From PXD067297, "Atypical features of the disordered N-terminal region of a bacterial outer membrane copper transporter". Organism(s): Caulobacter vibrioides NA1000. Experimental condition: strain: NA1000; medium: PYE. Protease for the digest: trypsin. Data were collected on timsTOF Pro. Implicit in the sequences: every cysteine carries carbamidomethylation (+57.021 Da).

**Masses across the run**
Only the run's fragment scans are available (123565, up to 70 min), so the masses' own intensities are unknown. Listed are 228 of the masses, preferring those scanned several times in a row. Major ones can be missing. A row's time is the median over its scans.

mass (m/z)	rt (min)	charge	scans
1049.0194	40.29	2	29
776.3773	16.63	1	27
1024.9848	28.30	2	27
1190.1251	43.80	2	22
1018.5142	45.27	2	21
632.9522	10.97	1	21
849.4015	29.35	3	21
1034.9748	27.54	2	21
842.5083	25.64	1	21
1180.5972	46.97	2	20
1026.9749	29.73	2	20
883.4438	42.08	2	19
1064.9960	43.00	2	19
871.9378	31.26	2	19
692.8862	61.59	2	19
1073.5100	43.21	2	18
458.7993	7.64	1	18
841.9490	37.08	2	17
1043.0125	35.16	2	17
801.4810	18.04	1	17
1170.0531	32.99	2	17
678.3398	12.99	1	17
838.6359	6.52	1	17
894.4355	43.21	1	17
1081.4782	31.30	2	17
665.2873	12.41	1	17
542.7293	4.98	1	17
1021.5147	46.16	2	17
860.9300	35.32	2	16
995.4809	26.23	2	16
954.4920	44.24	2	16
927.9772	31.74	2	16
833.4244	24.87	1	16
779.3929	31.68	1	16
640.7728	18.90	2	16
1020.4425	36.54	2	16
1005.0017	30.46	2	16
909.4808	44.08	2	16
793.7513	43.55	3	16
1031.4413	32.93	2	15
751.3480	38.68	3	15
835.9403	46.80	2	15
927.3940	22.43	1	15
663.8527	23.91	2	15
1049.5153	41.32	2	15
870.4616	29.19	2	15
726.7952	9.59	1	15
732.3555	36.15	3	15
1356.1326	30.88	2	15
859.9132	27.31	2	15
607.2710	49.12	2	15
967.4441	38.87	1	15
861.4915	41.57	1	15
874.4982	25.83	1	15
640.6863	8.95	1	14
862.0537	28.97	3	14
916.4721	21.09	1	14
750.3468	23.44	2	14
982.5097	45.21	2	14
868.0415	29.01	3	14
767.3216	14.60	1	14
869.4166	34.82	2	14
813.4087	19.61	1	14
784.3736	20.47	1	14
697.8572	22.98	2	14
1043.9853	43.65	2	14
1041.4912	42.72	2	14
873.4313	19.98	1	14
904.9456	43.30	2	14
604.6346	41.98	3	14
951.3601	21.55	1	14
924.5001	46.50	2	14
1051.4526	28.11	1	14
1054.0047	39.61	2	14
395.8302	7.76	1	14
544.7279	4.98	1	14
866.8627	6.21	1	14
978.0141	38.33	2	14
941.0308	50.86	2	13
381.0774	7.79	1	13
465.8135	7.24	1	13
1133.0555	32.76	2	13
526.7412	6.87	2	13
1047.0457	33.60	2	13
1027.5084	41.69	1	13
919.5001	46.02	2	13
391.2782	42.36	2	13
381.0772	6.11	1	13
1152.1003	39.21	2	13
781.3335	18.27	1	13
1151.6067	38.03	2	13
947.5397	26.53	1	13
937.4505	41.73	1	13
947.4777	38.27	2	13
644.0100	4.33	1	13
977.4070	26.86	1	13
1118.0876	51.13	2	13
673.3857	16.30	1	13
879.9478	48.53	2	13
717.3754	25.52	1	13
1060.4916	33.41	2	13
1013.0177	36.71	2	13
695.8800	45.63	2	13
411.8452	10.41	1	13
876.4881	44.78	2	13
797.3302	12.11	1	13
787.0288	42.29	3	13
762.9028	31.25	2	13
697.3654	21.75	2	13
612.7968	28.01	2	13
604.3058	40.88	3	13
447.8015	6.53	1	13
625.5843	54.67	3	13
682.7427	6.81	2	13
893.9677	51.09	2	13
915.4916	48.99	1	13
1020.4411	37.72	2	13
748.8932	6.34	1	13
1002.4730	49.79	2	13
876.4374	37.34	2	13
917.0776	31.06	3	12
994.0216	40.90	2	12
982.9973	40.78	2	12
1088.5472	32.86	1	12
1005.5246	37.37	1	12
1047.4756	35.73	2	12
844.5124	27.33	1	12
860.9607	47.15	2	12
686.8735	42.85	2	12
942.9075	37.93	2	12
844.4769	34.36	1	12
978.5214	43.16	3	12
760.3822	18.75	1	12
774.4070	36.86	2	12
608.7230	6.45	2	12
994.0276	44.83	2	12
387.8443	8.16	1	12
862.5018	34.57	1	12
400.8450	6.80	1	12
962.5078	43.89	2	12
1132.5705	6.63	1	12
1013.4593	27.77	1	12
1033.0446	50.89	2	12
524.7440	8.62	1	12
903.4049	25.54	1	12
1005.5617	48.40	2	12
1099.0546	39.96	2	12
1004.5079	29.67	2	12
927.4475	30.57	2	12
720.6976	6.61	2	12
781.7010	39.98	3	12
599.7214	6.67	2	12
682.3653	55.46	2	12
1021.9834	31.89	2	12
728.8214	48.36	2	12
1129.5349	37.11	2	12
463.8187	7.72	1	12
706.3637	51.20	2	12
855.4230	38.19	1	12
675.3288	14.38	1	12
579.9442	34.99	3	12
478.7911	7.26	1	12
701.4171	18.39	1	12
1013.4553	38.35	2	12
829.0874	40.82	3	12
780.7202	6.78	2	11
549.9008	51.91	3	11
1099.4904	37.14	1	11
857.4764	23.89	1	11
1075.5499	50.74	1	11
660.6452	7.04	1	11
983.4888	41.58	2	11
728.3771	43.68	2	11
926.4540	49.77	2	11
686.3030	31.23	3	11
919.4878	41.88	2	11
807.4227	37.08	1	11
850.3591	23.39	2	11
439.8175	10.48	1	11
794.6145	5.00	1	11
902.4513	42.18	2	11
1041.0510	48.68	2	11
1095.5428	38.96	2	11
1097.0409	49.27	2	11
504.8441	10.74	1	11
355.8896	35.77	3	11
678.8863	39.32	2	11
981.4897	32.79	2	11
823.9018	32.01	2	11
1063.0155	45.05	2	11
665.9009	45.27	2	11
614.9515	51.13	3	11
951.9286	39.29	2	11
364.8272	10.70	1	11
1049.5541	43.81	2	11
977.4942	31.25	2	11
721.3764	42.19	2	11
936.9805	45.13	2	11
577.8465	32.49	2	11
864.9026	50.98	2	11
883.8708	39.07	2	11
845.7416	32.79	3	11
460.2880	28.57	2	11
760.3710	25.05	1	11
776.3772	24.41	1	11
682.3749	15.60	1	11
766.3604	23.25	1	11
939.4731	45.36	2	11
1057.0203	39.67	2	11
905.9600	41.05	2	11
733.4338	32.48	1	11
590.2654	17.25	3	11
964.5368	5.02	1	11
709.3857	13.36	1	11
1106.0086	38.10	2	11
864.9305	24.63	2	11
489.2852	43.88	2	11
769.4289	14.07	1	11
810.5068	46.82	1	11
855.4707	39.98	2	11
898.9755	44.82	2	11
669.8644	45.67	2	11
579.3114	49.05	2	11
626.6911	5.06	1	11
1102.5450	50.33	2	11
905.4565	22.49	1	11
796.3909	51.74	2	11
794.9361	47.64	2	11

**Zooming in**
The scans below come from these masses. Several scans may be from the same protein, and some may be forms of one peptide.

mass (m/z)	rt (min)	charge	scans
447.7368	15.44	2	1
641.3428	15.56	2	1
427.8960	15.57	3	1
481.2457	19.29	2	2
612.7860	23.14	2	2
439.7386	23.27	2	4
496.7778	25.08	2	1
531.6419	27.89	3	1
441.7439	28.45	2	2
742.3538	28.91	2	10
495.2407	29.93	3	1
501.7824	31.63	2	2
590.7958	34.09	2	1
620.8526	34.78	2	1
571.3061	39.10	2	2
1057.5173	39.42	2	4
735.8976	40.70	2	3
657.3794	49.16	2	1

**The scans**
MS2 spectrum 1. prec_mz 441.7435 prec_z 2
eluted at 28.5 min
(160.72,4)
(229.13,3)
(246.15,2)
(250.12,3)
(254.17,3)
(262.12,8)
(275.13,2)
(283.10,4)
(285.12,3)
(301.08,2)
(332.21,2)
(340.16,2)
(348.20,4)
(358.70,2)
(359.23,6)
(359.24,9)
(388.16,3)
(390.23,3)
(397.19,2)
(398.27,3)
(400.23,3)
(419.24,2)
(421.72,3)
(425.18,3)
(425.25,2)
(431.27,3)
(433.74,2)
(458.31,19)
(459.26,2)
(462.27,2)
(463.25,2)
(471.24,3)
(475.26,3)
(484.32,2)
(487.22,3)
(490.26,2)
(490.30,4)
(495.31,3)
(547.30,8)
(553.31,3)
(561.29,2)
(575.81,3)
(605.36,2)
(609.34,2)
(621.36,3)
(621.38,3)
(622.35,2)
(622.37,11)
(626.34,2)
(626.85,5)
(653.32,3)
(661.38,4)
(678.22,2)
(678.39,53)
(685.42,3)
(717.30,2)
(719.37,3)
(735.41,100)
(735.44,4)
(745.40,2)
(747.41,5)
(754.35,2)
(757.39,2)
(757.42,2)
Matches: {"FGGYVLAR": "99%"}
From: Rrf2 family protein (CCNA_02708, A0A0H3CAI9)
Peak assignments:
229.13 y2-NH3
246.15 y2
262.12 b3
359.24 y3
397.19 a4
425.18 b4
458.31 y4
621.38 y5
661.38 y6-NH3
678.39 y6
735.41 y7

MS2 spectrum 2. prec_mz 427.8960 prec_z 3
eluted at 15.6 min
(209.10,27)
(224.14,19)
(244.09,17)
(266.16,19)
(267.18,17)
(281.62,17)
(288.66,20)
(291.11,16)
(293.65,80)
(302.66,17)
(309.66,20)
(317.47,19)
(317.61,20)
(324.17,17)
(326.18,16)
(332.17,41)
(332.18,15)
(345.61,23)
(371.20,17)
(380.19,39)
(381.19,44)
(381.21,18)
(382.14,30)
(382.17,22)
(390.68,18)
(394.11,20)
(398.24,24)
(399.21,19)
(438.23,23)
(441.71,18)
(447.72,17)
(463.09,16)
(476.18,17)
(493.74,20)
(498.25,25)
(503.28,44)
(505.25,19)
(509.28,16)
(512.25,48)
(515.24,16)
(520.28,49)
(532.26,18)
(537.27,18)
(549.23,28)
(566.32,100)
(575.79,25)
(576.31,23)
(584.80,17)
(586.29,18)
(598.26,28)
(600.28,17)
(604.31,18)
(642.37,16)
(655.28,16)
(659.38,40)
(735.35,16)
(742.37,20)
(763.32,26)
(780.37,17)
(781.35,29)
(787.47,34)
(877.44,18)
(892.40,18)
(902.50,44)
Matches: {"LEHDKGVDQLK": "99%"}
From: GT1-family glycosyltransferase (CCNA_00469, A0A0H3C3T2)
Peak assignments:
380.19 b3
447.72 b8^2+
503.28 y4
520.28 y9^2+
575.79 y10-H2O^2+
584.80 y10^2+
659.38 y6
787.47 y7
902.50 y8

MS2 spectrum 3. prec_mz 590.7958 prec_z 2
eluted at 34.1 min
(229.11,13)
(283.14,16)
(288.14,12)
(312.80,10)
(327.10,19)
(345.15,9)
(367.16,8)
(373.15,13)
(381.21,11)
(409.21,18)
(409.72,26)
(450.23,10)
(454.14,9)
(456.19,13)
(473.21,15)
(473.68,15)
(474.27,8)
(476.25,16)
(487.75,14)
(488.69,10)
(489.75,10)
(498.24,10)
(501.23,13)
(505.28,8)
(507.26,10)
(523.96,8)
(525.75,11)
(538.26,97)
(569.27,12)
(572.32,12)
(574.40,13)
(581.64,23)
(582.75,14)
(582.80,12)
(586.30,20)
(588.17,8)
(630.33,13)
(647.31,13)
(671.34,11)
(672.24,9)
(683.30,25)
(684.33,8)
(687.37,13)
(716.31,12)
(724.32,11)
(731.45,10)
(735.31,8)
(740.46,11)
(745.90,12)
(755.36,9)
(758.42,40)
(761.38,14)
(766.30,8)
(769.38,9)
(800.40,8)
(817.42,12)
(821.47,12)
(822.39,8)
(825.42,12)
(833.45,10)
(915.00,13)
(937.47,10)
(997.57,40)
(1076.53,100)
Matches: unidentified

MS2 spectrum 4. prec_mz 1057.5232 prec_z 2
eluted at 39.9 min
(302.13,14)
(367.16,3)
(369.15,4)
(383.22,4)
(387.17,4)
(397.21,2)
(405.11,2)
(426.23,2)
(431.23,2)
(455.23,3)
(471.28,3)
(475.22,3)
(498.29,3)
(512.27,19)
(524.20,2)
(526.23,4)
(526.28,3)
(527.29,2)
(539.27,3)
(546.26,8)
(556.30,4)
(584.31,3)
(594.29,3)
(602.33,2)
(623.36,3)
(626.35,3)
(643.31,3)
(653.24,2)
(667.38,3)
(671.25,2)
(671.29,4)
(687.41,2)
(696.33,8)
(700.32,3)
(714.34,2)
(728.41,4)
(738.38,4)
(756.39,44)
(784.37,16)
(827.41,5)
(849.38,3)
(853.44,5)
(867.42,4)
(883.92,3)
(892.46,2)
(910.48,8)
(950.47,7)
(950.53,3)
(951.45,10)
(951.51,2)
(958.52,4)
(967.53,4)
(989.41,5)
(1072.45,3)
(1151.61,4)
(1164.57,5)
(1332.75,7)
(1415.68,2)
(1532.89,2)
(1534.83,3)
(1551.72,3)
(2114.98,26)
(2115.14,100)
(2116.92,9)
Matches: no reliable match

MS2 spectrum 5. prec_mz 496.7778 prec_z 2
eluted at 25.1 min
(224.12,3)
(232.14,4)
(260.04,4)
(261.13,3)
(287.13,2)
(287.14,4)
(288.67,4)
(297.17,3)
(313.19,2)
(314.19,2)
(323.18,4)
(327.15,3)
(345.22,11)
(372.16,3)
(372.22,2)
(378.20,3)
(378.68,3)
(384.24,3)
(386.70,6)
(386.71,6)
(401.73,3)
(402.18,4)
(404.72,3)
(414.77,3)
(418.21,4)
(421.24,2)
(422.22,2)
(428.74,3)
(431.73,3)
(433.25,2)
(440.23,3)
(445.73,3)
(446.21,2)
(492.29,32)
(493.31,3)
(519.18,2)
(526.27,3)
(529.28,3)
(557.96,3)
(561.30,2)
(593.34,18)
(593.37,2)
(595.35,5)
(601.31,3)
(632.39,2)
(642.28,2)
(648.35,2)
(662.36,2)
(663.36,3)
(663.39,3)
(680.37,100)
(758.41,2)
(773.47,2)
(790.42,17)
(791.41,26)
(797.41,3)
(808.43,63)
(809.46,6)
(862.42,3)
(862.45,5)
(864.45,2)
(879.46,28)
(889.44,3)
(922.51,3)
Matches: {"LAQSTFIGR": "99%"}
From: Stalk cross-band protein StpB (stpB, A0A0H3CAY8)
Peak assignments:
232.14 y2
297.17 y5^2+
313.19 b3
345.22 y3
404.72 y7^2+
440.23 y8^2+
492.29 y4
593.34 y5
662.36 y6-H2O
663.36 y6-NH3
680.37 y6
790.42 y7-H2O
791.41 y7-NH3
808.43 y7
879.46 y8

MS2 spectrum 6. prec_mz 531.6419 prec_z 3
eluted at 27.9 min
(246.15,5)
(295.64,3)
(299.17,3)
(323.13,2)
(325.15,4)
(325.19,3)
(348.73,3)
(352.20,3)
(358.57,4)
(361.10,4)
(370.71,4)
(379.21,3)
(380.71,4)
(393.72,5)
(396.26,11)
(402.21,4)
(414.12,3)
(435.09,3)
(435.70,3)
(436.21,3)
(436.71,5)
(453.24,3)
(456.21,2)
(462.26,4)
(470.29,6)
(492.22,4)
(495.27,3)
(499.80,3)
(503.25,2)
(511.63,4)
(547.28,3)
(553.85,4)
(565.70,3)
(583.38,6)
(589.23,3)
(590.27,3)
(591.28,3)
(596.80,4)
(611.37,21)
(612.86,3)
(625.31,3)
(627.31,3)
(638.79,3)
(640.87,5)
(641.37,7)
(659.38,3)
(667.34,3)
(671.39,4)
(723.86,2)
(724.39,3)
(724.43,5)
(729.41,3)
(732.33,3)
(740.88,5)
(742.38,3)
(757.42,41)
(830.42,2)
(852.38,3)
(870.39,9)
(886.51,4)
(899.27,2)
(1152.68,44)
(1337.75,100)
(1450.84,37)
Matches: {"AAIGGAPGLKPITAEAR": "99%"}
From: Uncharacterized RNA methyltransferase CC_1326 (CC_1326, Q9A8M7)
Peak assignments:
246.15 y2
299.17 internal AIGG
352.20 b5-H2O
370.71 y7-NH3^2+
379.21 y7^2+
396.26 internal PGLK
499.80 y9^2+
547.28 y5
640.87 y13^2+
641.37 y13^2+ iso1
757.42 y7
1152.68 y11
1337.75 y14
1450.84 y15

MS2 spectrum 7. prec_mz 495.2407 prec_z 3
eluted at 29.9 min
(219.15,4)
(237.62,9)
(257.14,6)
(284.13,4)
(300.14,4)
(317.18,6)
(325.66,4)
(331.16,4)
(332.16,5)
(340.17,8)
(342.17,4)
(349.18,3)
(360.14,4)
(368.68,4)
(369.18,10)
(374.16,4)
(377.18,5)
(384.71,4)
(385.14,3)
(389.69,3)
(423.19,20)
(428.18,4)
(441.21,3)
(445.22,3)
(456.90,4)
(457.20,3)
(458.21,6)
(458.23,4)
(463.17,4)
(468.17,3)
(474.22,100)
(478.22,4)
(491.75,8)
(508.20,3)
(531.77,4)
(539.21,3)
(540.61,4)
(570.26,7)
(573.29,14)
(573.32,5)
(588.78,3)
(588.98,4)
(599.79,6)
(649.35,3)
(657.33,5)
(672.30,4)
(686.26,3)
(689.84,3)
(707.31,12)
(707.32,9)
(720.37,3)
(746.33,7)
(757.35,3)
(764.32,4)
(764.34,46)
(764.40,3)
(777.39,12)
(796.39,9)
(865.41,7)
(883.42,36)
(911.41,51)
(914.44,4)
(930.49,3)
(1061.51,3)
Matches: {"DGIHFHGFVPSDR": "99%"}
From: GT1-family glycosyltransferase (CCNA_00469, A0A0H3C3T2)
Peak assignments:
237.62 y4^2+
360.14 y3-NH3
377.18 y3
423.19 b4
457.20 y4-NH3
474.22 y4
570.26 b5
573.29 y5
588.78 b11-H2O^2+
599.79 y10^2+
707.32 b6
720.37 y6
746.33 b7-H2O
764.34 b7
777.39 y7
883.42 a8
911.41 b8
914.44 y8
1061.51 y9

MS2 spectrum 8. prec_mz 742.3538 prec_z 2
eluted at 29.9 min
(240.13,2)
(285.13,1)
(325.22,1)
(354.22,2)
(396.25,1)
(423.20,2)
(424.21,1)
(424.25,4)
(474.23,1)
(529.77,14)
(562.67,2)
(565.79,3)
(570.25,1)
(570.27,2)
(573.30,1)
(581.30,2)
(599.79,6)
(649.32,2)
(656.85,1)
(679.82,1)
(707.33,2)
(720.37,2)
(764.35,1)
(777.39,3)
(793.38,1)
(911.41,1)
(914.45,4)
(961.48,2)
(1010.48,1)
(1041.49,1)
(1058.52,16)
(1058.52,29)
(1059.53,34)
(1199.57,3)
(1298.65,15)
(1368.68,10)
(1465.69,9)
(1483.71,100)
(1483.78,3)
Same neutral mass as scan 7, at another charge and at about the same time. Recurring here: that scan's b7, b8, y4, y5, y6, y7, y8 and y10^2+.
Matches: {"DGIHFHGFVPSDR": "90%"}
From: GT1-family glycosyltransferase (CCNA_00469, A0A0H3C3T2)
Peak assignments:
423.20 b4
474.23 y4
570.27 b5
573.30 y5
599.79 y10^2+
707.33 b6
720.37 y6
764.35 b7
777.39 y7
911.41 b8
914.45 y8
1010.48 b9
1368.68 y12
1483.71 prec
Likely co-fragmented peptide: LAPAAPPAPDFSTAR/2 at m/z 741.39, with b5 424.25, y5 581.30, y7 793.38, y10 1058.52

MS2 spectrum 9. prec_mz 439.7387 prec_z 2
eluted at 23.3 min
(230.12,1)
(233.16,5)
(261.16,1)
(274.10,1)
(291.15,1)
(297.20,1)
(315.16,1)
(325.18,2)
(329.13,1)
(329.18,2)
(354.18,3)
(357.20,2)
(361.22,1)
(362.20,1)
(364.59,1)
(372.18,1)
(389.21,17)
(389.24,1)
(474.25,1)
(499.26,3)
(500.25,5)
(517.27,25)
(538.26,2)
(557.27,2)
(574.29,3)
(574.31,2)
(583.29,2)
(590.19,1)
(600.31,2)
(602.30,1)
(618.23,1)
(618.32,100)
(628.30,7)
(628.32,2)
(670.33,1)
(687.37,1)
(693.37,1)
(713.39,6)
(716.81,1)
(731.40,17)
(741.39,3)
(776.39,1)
Matches: {"FLTQVDR": "98%"}
From: GT1-family glycosyltransferase (CCNA_00469, A0A0H3C3T2)
Peak assignments:
233.16 a2
261.16 b2
329.18 internal TQV
357.20 y6-H2O^2+
362.20 b3
372.18 y3-NH3
389.21 y3
499.26 y4-H2O
500.25 y4-NH3
517.27 y4
600.31 y5-H2O
618.32 y5
713.39 y6-H2O
731.40 y6

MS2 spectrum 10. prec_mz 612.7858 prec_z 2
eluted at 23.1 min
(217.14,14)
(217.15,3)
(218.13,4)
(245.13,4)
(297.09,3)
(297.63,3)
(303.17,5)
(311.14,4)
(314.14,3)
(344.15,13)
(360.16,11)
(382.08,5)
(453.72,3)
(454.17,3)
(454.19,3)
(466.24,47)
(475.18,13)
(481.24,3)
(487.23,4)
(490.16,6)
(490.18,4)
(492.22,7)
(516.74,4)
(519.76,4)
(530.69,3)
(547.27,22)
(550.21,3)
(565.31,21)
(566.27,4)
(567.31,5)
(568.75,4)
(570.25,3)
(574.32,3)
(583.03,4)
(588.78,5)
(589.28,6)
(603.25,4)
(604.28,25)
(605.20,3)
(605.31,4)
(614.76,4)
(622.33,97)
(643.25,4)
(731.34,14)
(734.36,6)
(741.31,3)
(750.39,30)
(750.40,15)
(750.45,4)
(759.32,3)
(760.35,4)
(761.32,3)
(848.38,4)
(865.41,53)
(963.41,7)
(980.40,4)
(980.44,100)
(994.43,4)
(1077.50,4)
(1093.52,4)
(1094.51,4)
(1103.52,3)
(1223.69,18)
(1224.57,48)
Matches: {"FPDQDGFDRK": "95%"}
From: 4-hydroxybenzoate 3-monooxygenase (CCNA_02487, A0A0H3CAS6)
Peak assignments:
245.13 b2
360.16 b3
565.31 y4
604.28 prec-NH3^2+
605.31 y5-NH3
622.33 y5
848.38 y7-NH3
865.41 y7
963.41 y8-NH3
980.44 y8
1077.50 y9
1224.57 prec

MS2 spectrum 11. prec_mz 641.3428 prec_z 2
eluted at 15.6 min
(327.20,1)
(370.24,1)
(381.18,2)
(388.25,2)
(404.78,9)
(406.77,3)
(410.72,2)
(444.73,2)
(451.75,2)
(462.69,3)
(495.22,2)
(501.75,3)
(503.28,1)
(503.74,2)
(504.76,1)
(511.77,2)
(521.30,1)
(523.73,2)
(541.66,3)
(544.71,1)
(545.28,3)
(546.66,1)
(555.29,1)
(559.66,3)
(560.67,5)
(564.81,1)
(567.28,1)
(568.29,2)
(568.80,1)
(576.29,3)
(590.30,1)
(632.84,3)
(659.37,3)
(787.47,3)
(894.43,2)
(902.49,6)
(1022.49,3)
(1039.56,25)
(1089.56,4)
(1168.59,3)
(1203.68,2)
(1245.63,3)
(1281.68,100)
The same neutral mass as scan 2, in a different charge state and at about the same time. The peaks in common include that scan's y4, y6, y7 and y8.
Matches: {"LEHDKGVDQLK": "99%"}
From: GT1-family glycosyltransferase (CCNA_00469, A0A0H3C3T2)
Peak assignments:
370.24 y3-H2O
388.25 y3
451.75 y8^2+
495.22 b4
503.28 y4
511.77 y9-NH3^2+
568.29 b10^2+
576.29 y10-NH3^2+
632.84 prec-NH3^2+
659.37 y6
787.47 y7
894.43 b8
902.49 y8
1022.49 b9
1039.56 y9
1168.59 y10
1281.68 prec

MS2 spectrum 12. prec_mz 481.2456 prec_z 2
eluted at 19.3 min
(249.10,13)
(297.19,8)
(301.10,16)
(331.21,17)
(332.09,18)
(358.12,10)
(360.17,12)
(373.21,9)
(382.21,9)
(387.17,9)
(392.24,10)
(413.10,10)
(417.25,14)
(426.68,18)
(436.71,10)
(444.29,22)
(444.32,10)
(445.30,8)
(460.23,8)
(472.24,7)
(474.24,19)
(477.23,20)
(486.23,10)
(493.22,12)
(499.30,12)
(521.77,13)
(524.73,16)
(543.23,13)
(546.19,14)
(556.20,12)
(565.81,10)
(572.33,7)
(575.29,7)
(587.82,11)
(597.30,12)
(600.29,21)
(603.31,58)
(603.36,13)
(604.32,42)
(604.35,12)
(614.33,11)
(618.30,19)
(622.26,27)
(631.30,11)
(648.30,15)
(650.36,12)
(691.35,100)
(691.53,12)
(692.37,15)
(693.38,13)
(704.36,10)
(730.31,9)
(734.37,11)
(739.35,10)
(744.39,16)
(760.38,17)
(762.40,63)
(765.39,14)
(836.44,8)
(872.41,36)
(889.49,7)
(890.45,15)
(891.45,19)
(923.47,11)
Matches: {"AGAASCIVGR": "99%"}
From: Stalk cross-band protein StpB (stpB, A0A0H3CAY8)
Peak assignments:
331.21 y3
444.29 y4
472.24 prec-H2O^2+
604.32 y5
691.35 y6
744.39 y7-H2O
762.40 y7
890.45 y9

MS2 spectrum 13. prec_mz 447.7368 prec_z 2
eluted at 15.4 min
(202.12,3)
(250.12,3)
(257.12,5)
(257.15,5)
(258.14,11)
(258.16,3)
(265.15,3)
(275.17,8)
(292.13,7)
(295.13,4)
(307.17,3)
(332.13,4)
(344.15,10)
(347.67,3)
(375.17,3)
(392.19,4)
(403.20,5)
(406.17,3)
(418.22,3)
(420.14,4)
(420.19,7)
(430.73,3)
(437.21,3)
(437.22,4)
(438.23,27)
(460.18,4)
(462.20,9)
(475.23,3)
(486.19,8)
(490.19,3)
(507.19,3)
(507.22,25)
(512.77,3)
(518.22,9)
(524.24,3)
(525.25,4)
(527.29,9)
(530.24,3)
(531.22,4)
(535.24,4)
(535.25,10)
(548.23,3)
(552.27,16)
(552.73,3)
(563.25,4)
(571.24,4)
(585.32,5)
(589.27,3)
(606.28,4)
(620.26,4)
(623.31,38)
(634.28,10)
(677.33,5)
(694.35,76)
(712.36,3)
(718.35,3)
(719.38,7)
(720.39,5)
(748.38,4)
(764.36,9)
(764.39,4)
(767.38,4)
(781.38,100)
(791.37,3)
Matches: {"ISAANYQK": "99%"}
From: GT1-family glycosyltransferase (CCNA_00469, A0A0H3C3T2)
Peak assignments:
258.14 y2-NH3
275.17 y2
292.13 internal YQ
347.67 y6^2+
406.17 internal NYQ
420.19 internal AANY
438.23 y3
535.25 y4-NH3
552.27 y4
606.28 y5-NH3
623.31 y5
677.33 y6-NH3
694.35 y6
764.36 y7-NH3
781.38 y7

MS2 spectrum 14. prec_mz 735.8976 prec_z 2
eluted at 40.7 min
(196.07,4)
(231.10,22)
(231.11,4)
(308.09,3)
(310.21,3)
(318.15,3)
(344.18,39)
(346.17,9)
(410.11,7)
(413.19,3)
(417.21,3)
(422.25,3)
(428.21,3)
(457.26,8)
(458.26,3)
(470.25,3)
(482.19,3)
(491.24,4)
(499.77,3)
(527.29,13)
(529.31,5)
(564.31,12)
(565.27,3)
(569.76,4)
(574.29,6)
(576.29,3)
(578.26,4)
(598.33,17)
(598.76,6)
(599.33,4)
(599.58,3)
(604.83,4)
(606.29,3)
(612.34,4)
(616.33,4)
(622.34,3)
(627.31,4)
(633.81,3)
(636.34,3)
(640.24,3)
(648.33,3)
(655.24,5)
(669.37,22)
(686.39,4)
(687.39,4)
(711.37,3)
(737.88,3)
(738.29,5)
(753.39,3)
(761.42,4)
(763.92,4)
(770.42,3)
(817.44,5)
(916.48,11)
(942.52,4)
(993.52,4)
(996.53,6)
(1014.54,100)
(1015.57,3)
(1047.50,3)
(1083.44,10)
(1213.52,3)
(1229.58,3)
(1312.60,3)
Matches: {"TEILPTFAAPPASR": "85%", "something unlisted": "15%"}
From: Uncharacterized RNA methyltransferase CC_1326 (CC_1326, Q9A8M7)
Peak assignments:
231.10 b2
344.18 b3
346.17 internal PTF
417.21 internal PTFA
457.26 b4
527.29 y5
564.31 y11^2+
598.33 y6
612.34 y12-NH3^2+
669.37 y7
996.53 y10-H2O
1014.54 y10

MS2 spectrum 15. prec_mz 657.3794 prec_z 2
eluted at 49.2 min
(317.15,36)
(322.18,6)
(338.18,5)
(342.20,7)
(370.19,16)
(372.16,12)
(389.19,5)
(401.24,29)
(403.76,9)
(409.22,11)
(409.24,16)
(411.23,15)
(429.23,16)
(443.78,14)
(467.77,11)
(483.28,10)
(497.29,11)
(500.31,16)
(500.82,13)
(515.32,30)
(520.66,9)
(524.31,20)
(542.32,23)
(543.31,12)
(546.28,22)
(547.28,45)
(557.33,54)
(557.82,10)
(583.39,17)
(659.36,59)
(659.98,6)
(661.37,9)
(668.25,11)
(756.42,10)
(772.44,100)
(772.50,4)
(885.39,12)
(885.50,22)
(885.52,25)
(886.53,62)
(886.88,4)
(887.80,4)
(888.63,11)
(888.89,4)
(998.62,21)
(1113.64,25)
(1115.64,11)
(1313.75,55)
Matches: {"SIDLLLIHSFR": "99%"}
From: GT1-family glycosyltransferase (CCNA_00469, A0A0H3C3T2)
Peak assignments:
322.18 y2
342.20 internal IDL
372.16 internal HSF
401.24 a4
409.22 y3
429.23 b4
524.31 b5-H2O
542.32 b5
546.28 y4
557.33 y9^2+
659.36 y5
772.44 y6
885.52 y7
998.62 y8
1113.64 y9
1313.75 prec

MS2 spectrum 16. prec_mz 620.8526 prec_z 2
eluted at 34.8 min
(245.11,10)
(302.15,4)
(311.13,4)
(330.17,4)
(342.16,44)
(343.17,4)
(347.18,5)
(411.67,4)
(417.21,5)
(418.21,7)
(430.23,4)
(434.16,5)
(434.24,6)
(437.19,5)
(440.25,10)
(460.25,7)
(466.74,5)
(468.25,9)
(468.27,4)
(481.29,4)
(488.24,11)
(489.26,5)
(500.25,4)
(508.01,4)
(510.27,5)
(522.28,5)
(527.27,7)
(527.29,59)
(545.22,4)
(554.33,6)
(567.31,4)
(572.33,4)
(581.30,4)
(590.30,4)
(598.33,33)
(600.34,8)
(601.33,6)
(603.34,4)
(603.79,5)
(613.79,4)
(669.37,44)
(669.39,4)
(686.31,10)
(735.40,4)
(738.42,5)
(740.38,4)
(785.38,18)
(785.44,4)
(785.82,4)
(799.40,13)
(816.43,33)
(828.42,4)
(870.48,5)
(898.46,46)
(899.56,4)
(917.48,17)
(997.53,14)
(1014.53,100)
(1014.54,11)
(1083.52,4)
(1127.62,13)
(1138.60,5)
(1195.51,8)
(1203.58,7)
Compared with scan 14, the neutral mass is about 230.09 Da lighter. Shared peaks include scan 14's y5, y6, y7 and y10.
Matches: {"ILPTFAAPPASR": "99%"}
From: Uncharacterized RNA methyltransferase CC_1326 (CC_1326, Q9A8M7)
Peak assignments:
417.21 internal PTFA
488.24 internal PTFAA
510.27 y5-NH3
527.29 y5
554.33 b5-H2O
581.30 y6-NH3
598.33 y6
669.37 y7
816.43 y8
917.48 y9
1014.54 y10
1127.62 y11

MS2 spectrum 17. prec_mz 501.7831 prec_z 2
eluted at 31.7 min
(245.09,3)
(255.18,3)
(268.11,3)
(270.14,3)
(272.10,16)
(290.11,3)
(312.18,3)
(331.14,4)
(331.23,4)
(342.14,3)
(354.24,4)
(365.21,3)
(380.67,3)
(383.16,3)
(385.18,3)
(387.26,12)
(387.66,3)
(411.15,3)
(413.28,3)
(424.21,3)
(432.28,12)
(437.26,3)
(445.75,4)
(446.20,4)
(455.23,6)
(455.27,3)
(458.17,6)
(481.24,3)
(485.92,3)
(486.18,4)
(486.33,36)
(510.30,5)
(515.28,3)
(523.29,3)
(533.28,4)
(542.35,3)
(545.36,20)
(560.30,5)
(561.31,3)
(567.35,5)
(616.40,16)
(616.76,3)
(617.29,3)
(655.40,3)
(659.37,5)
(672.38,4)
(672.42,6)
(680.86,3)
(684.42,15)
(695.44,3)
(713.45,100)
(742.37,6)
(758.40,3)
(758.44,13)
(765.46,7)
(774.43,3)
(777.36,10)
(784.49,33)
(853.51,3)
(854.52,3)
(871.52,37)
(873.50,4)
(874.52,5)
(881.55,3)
Matches: {"MSAPAITALK": "99%"}
From: Uncharacterized RNA methyltransferase CC_1326 (CC_1326, Q9A8M7)
Peak assignments:
272.10 b3-H2O
290.11 b3
331.23 y3
432.28 y4
545.36 y5
567.35 internal PAITAL
616.40 y6
695.44 y7-H2O
713.45 y7
784.49 y8
853.51 y9-H2O
854.52 y9-H2O iso1
871.52 y9

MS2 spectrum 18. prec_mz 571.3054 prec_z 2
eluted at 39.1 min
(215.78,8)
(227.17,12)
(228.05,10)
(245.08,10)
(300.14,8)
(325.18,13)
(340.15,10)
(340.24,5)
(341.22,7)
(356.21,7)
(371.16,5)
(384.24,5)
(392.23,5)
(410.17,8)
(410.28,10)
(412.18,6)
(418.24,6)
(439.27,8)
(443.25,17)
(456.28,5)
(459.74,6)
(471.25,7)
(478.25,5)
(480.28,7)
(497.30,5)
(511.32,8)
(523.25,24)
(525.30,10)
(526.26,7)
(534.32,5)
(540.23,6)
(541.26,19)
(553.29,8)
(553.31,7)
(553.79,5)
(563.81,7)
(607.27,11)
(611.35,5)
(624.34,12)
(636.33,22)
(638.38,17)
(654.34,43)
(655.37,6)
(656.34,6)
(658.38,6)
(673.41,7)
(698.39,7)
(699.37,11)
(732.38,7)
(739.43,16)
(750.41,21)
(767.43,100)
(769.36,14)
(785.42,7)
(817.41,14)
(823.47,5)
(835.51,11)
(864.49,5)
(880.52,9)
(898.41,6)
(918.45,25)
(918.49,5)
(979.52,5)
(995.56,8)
Matches: {"LIESPNLLNE": "98%"}
From: GT1-family glycosyltransferase (CCNA_00469, A0A0H3C3T2)
Peak assignments:
227.17 b2
245.08 y2-NH3
341.22 internal NLL
356.21 b3
443.25 b4
471.25 y4-NH3
636.33 b6-H2O
654.34 b6
699.37 y6
739.43 a7
750.41 b7-NH3
767.43 b7
769.36 y7-NH3
880.52 b8
898.41 y8-NH3

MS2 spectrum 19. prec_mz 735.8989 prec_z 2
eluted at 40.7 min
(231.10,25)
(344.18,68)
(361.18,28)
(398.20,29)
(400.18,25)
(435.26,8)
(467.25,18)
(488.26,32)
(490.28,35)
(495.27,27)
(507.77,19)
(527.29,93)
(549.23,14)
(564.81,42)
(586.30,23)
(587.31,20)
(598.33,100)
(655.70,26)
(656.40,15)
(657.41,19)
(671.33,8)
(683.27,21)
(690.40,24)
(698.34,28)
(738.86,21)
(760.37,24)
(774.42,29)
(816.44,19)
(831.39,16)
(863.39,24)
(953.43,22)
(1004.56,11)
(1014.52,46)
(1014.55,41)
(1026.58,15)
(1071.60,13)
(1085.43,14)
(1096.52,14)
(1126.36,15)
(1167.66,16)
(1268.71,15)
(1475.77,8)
Same precursor as scan 14 and at about the same time. Shared peaks include scan 14's b2, b3, y5 and y6.
Matches: {"TEILPTFAAPPASR": "90%"}
From: Uncharacterized RNA methyltransferase CC_1326 (CC_1326, Q9A8M7)
Peak assignments:
231.10 b2
344.18 b3
507.77 y10^2+
527.29 y5
598.33 y6
816.44 y8

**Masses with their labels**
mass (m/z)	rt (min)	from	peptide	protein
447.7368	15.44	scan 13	ISAANYQK	GT1-family glycosyltransferase (A0A0H3C3T2)
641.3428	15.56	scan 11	LEHDKGVDQLK	GT1-family glycosyltransferase (A0A0H3C3T2)
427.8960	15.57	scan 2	LEHDKGVDQLK	GT1-family glycosyltransferase (A0A0H3C3T2)
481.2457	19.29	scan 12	AGAASCIVGR	stpB
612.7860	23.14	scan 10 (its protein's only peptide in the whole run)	FPDQDGFDRK	4-hydroxybenzoate 3-monooxygenase (A0A0H3CAS6) (rests on one peptide)
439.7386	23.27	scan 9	FLTQVDR	GT1-family glycosyltransferase (A0A0H3C3T2)
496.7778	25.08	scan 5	LAQSTFIGR	stpB
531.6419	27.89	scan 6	AAIGGAPGLKPITAEAR	CC_1326
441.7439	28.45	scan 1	FGGYVLAR	Rrf2 family protein (A0A0H3CAI9)
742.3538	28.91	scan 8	DGIHFHGFVPSDR	GT1-family glycosyltransferase (A0A0H3C3T2)
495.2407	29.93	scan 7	DGIHFHGFVPSDR	GT1-family glycosyltransferase (A0A0H3C3T2)
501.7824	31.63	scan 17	MSAPAITALK	CC_1326
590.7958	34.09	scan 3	unassigned	-
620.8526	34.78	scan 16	ILPTFAAPPASR	CC_1326
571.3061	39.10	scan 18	LIESPNLLNE	GT1-family glycosyltransferase (A0A0H3C3T2)
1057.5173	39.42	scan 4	unassigned	-
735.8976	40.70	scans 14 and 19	TEILPTFAAPPASR	CC_1326
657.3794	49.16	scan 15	SIDLLLIHSFR	GT1-family glycosyltransferase (A0A0H3C3T2)

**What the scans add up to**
- Scans 2, 7, 8, 9, 11, 13, 15 and 18: 6 peptides of GT1-family glycosyltransferase (CCNA_00469, A0A0H3C3T2). These scans cover residues 20-27, 87-93, 104-114, 233-243, 276-288 and 359-368 of its 407 residues.
- Scans 5 and 12: 2 peptides of Stalk cross-band protein StpB (stpB, A0A0H3CAY8). These scans cover residues 181-190 and 219-227 of its 474 residues.
- Scans 6, 14, 16, 17 and 19: 4 peptides of Uncharacterized RNA methyltransferase CC_1326 (CC_1326, Q9A8M7). These scans cover residues 100-113 and 300-326 of its 415 residues.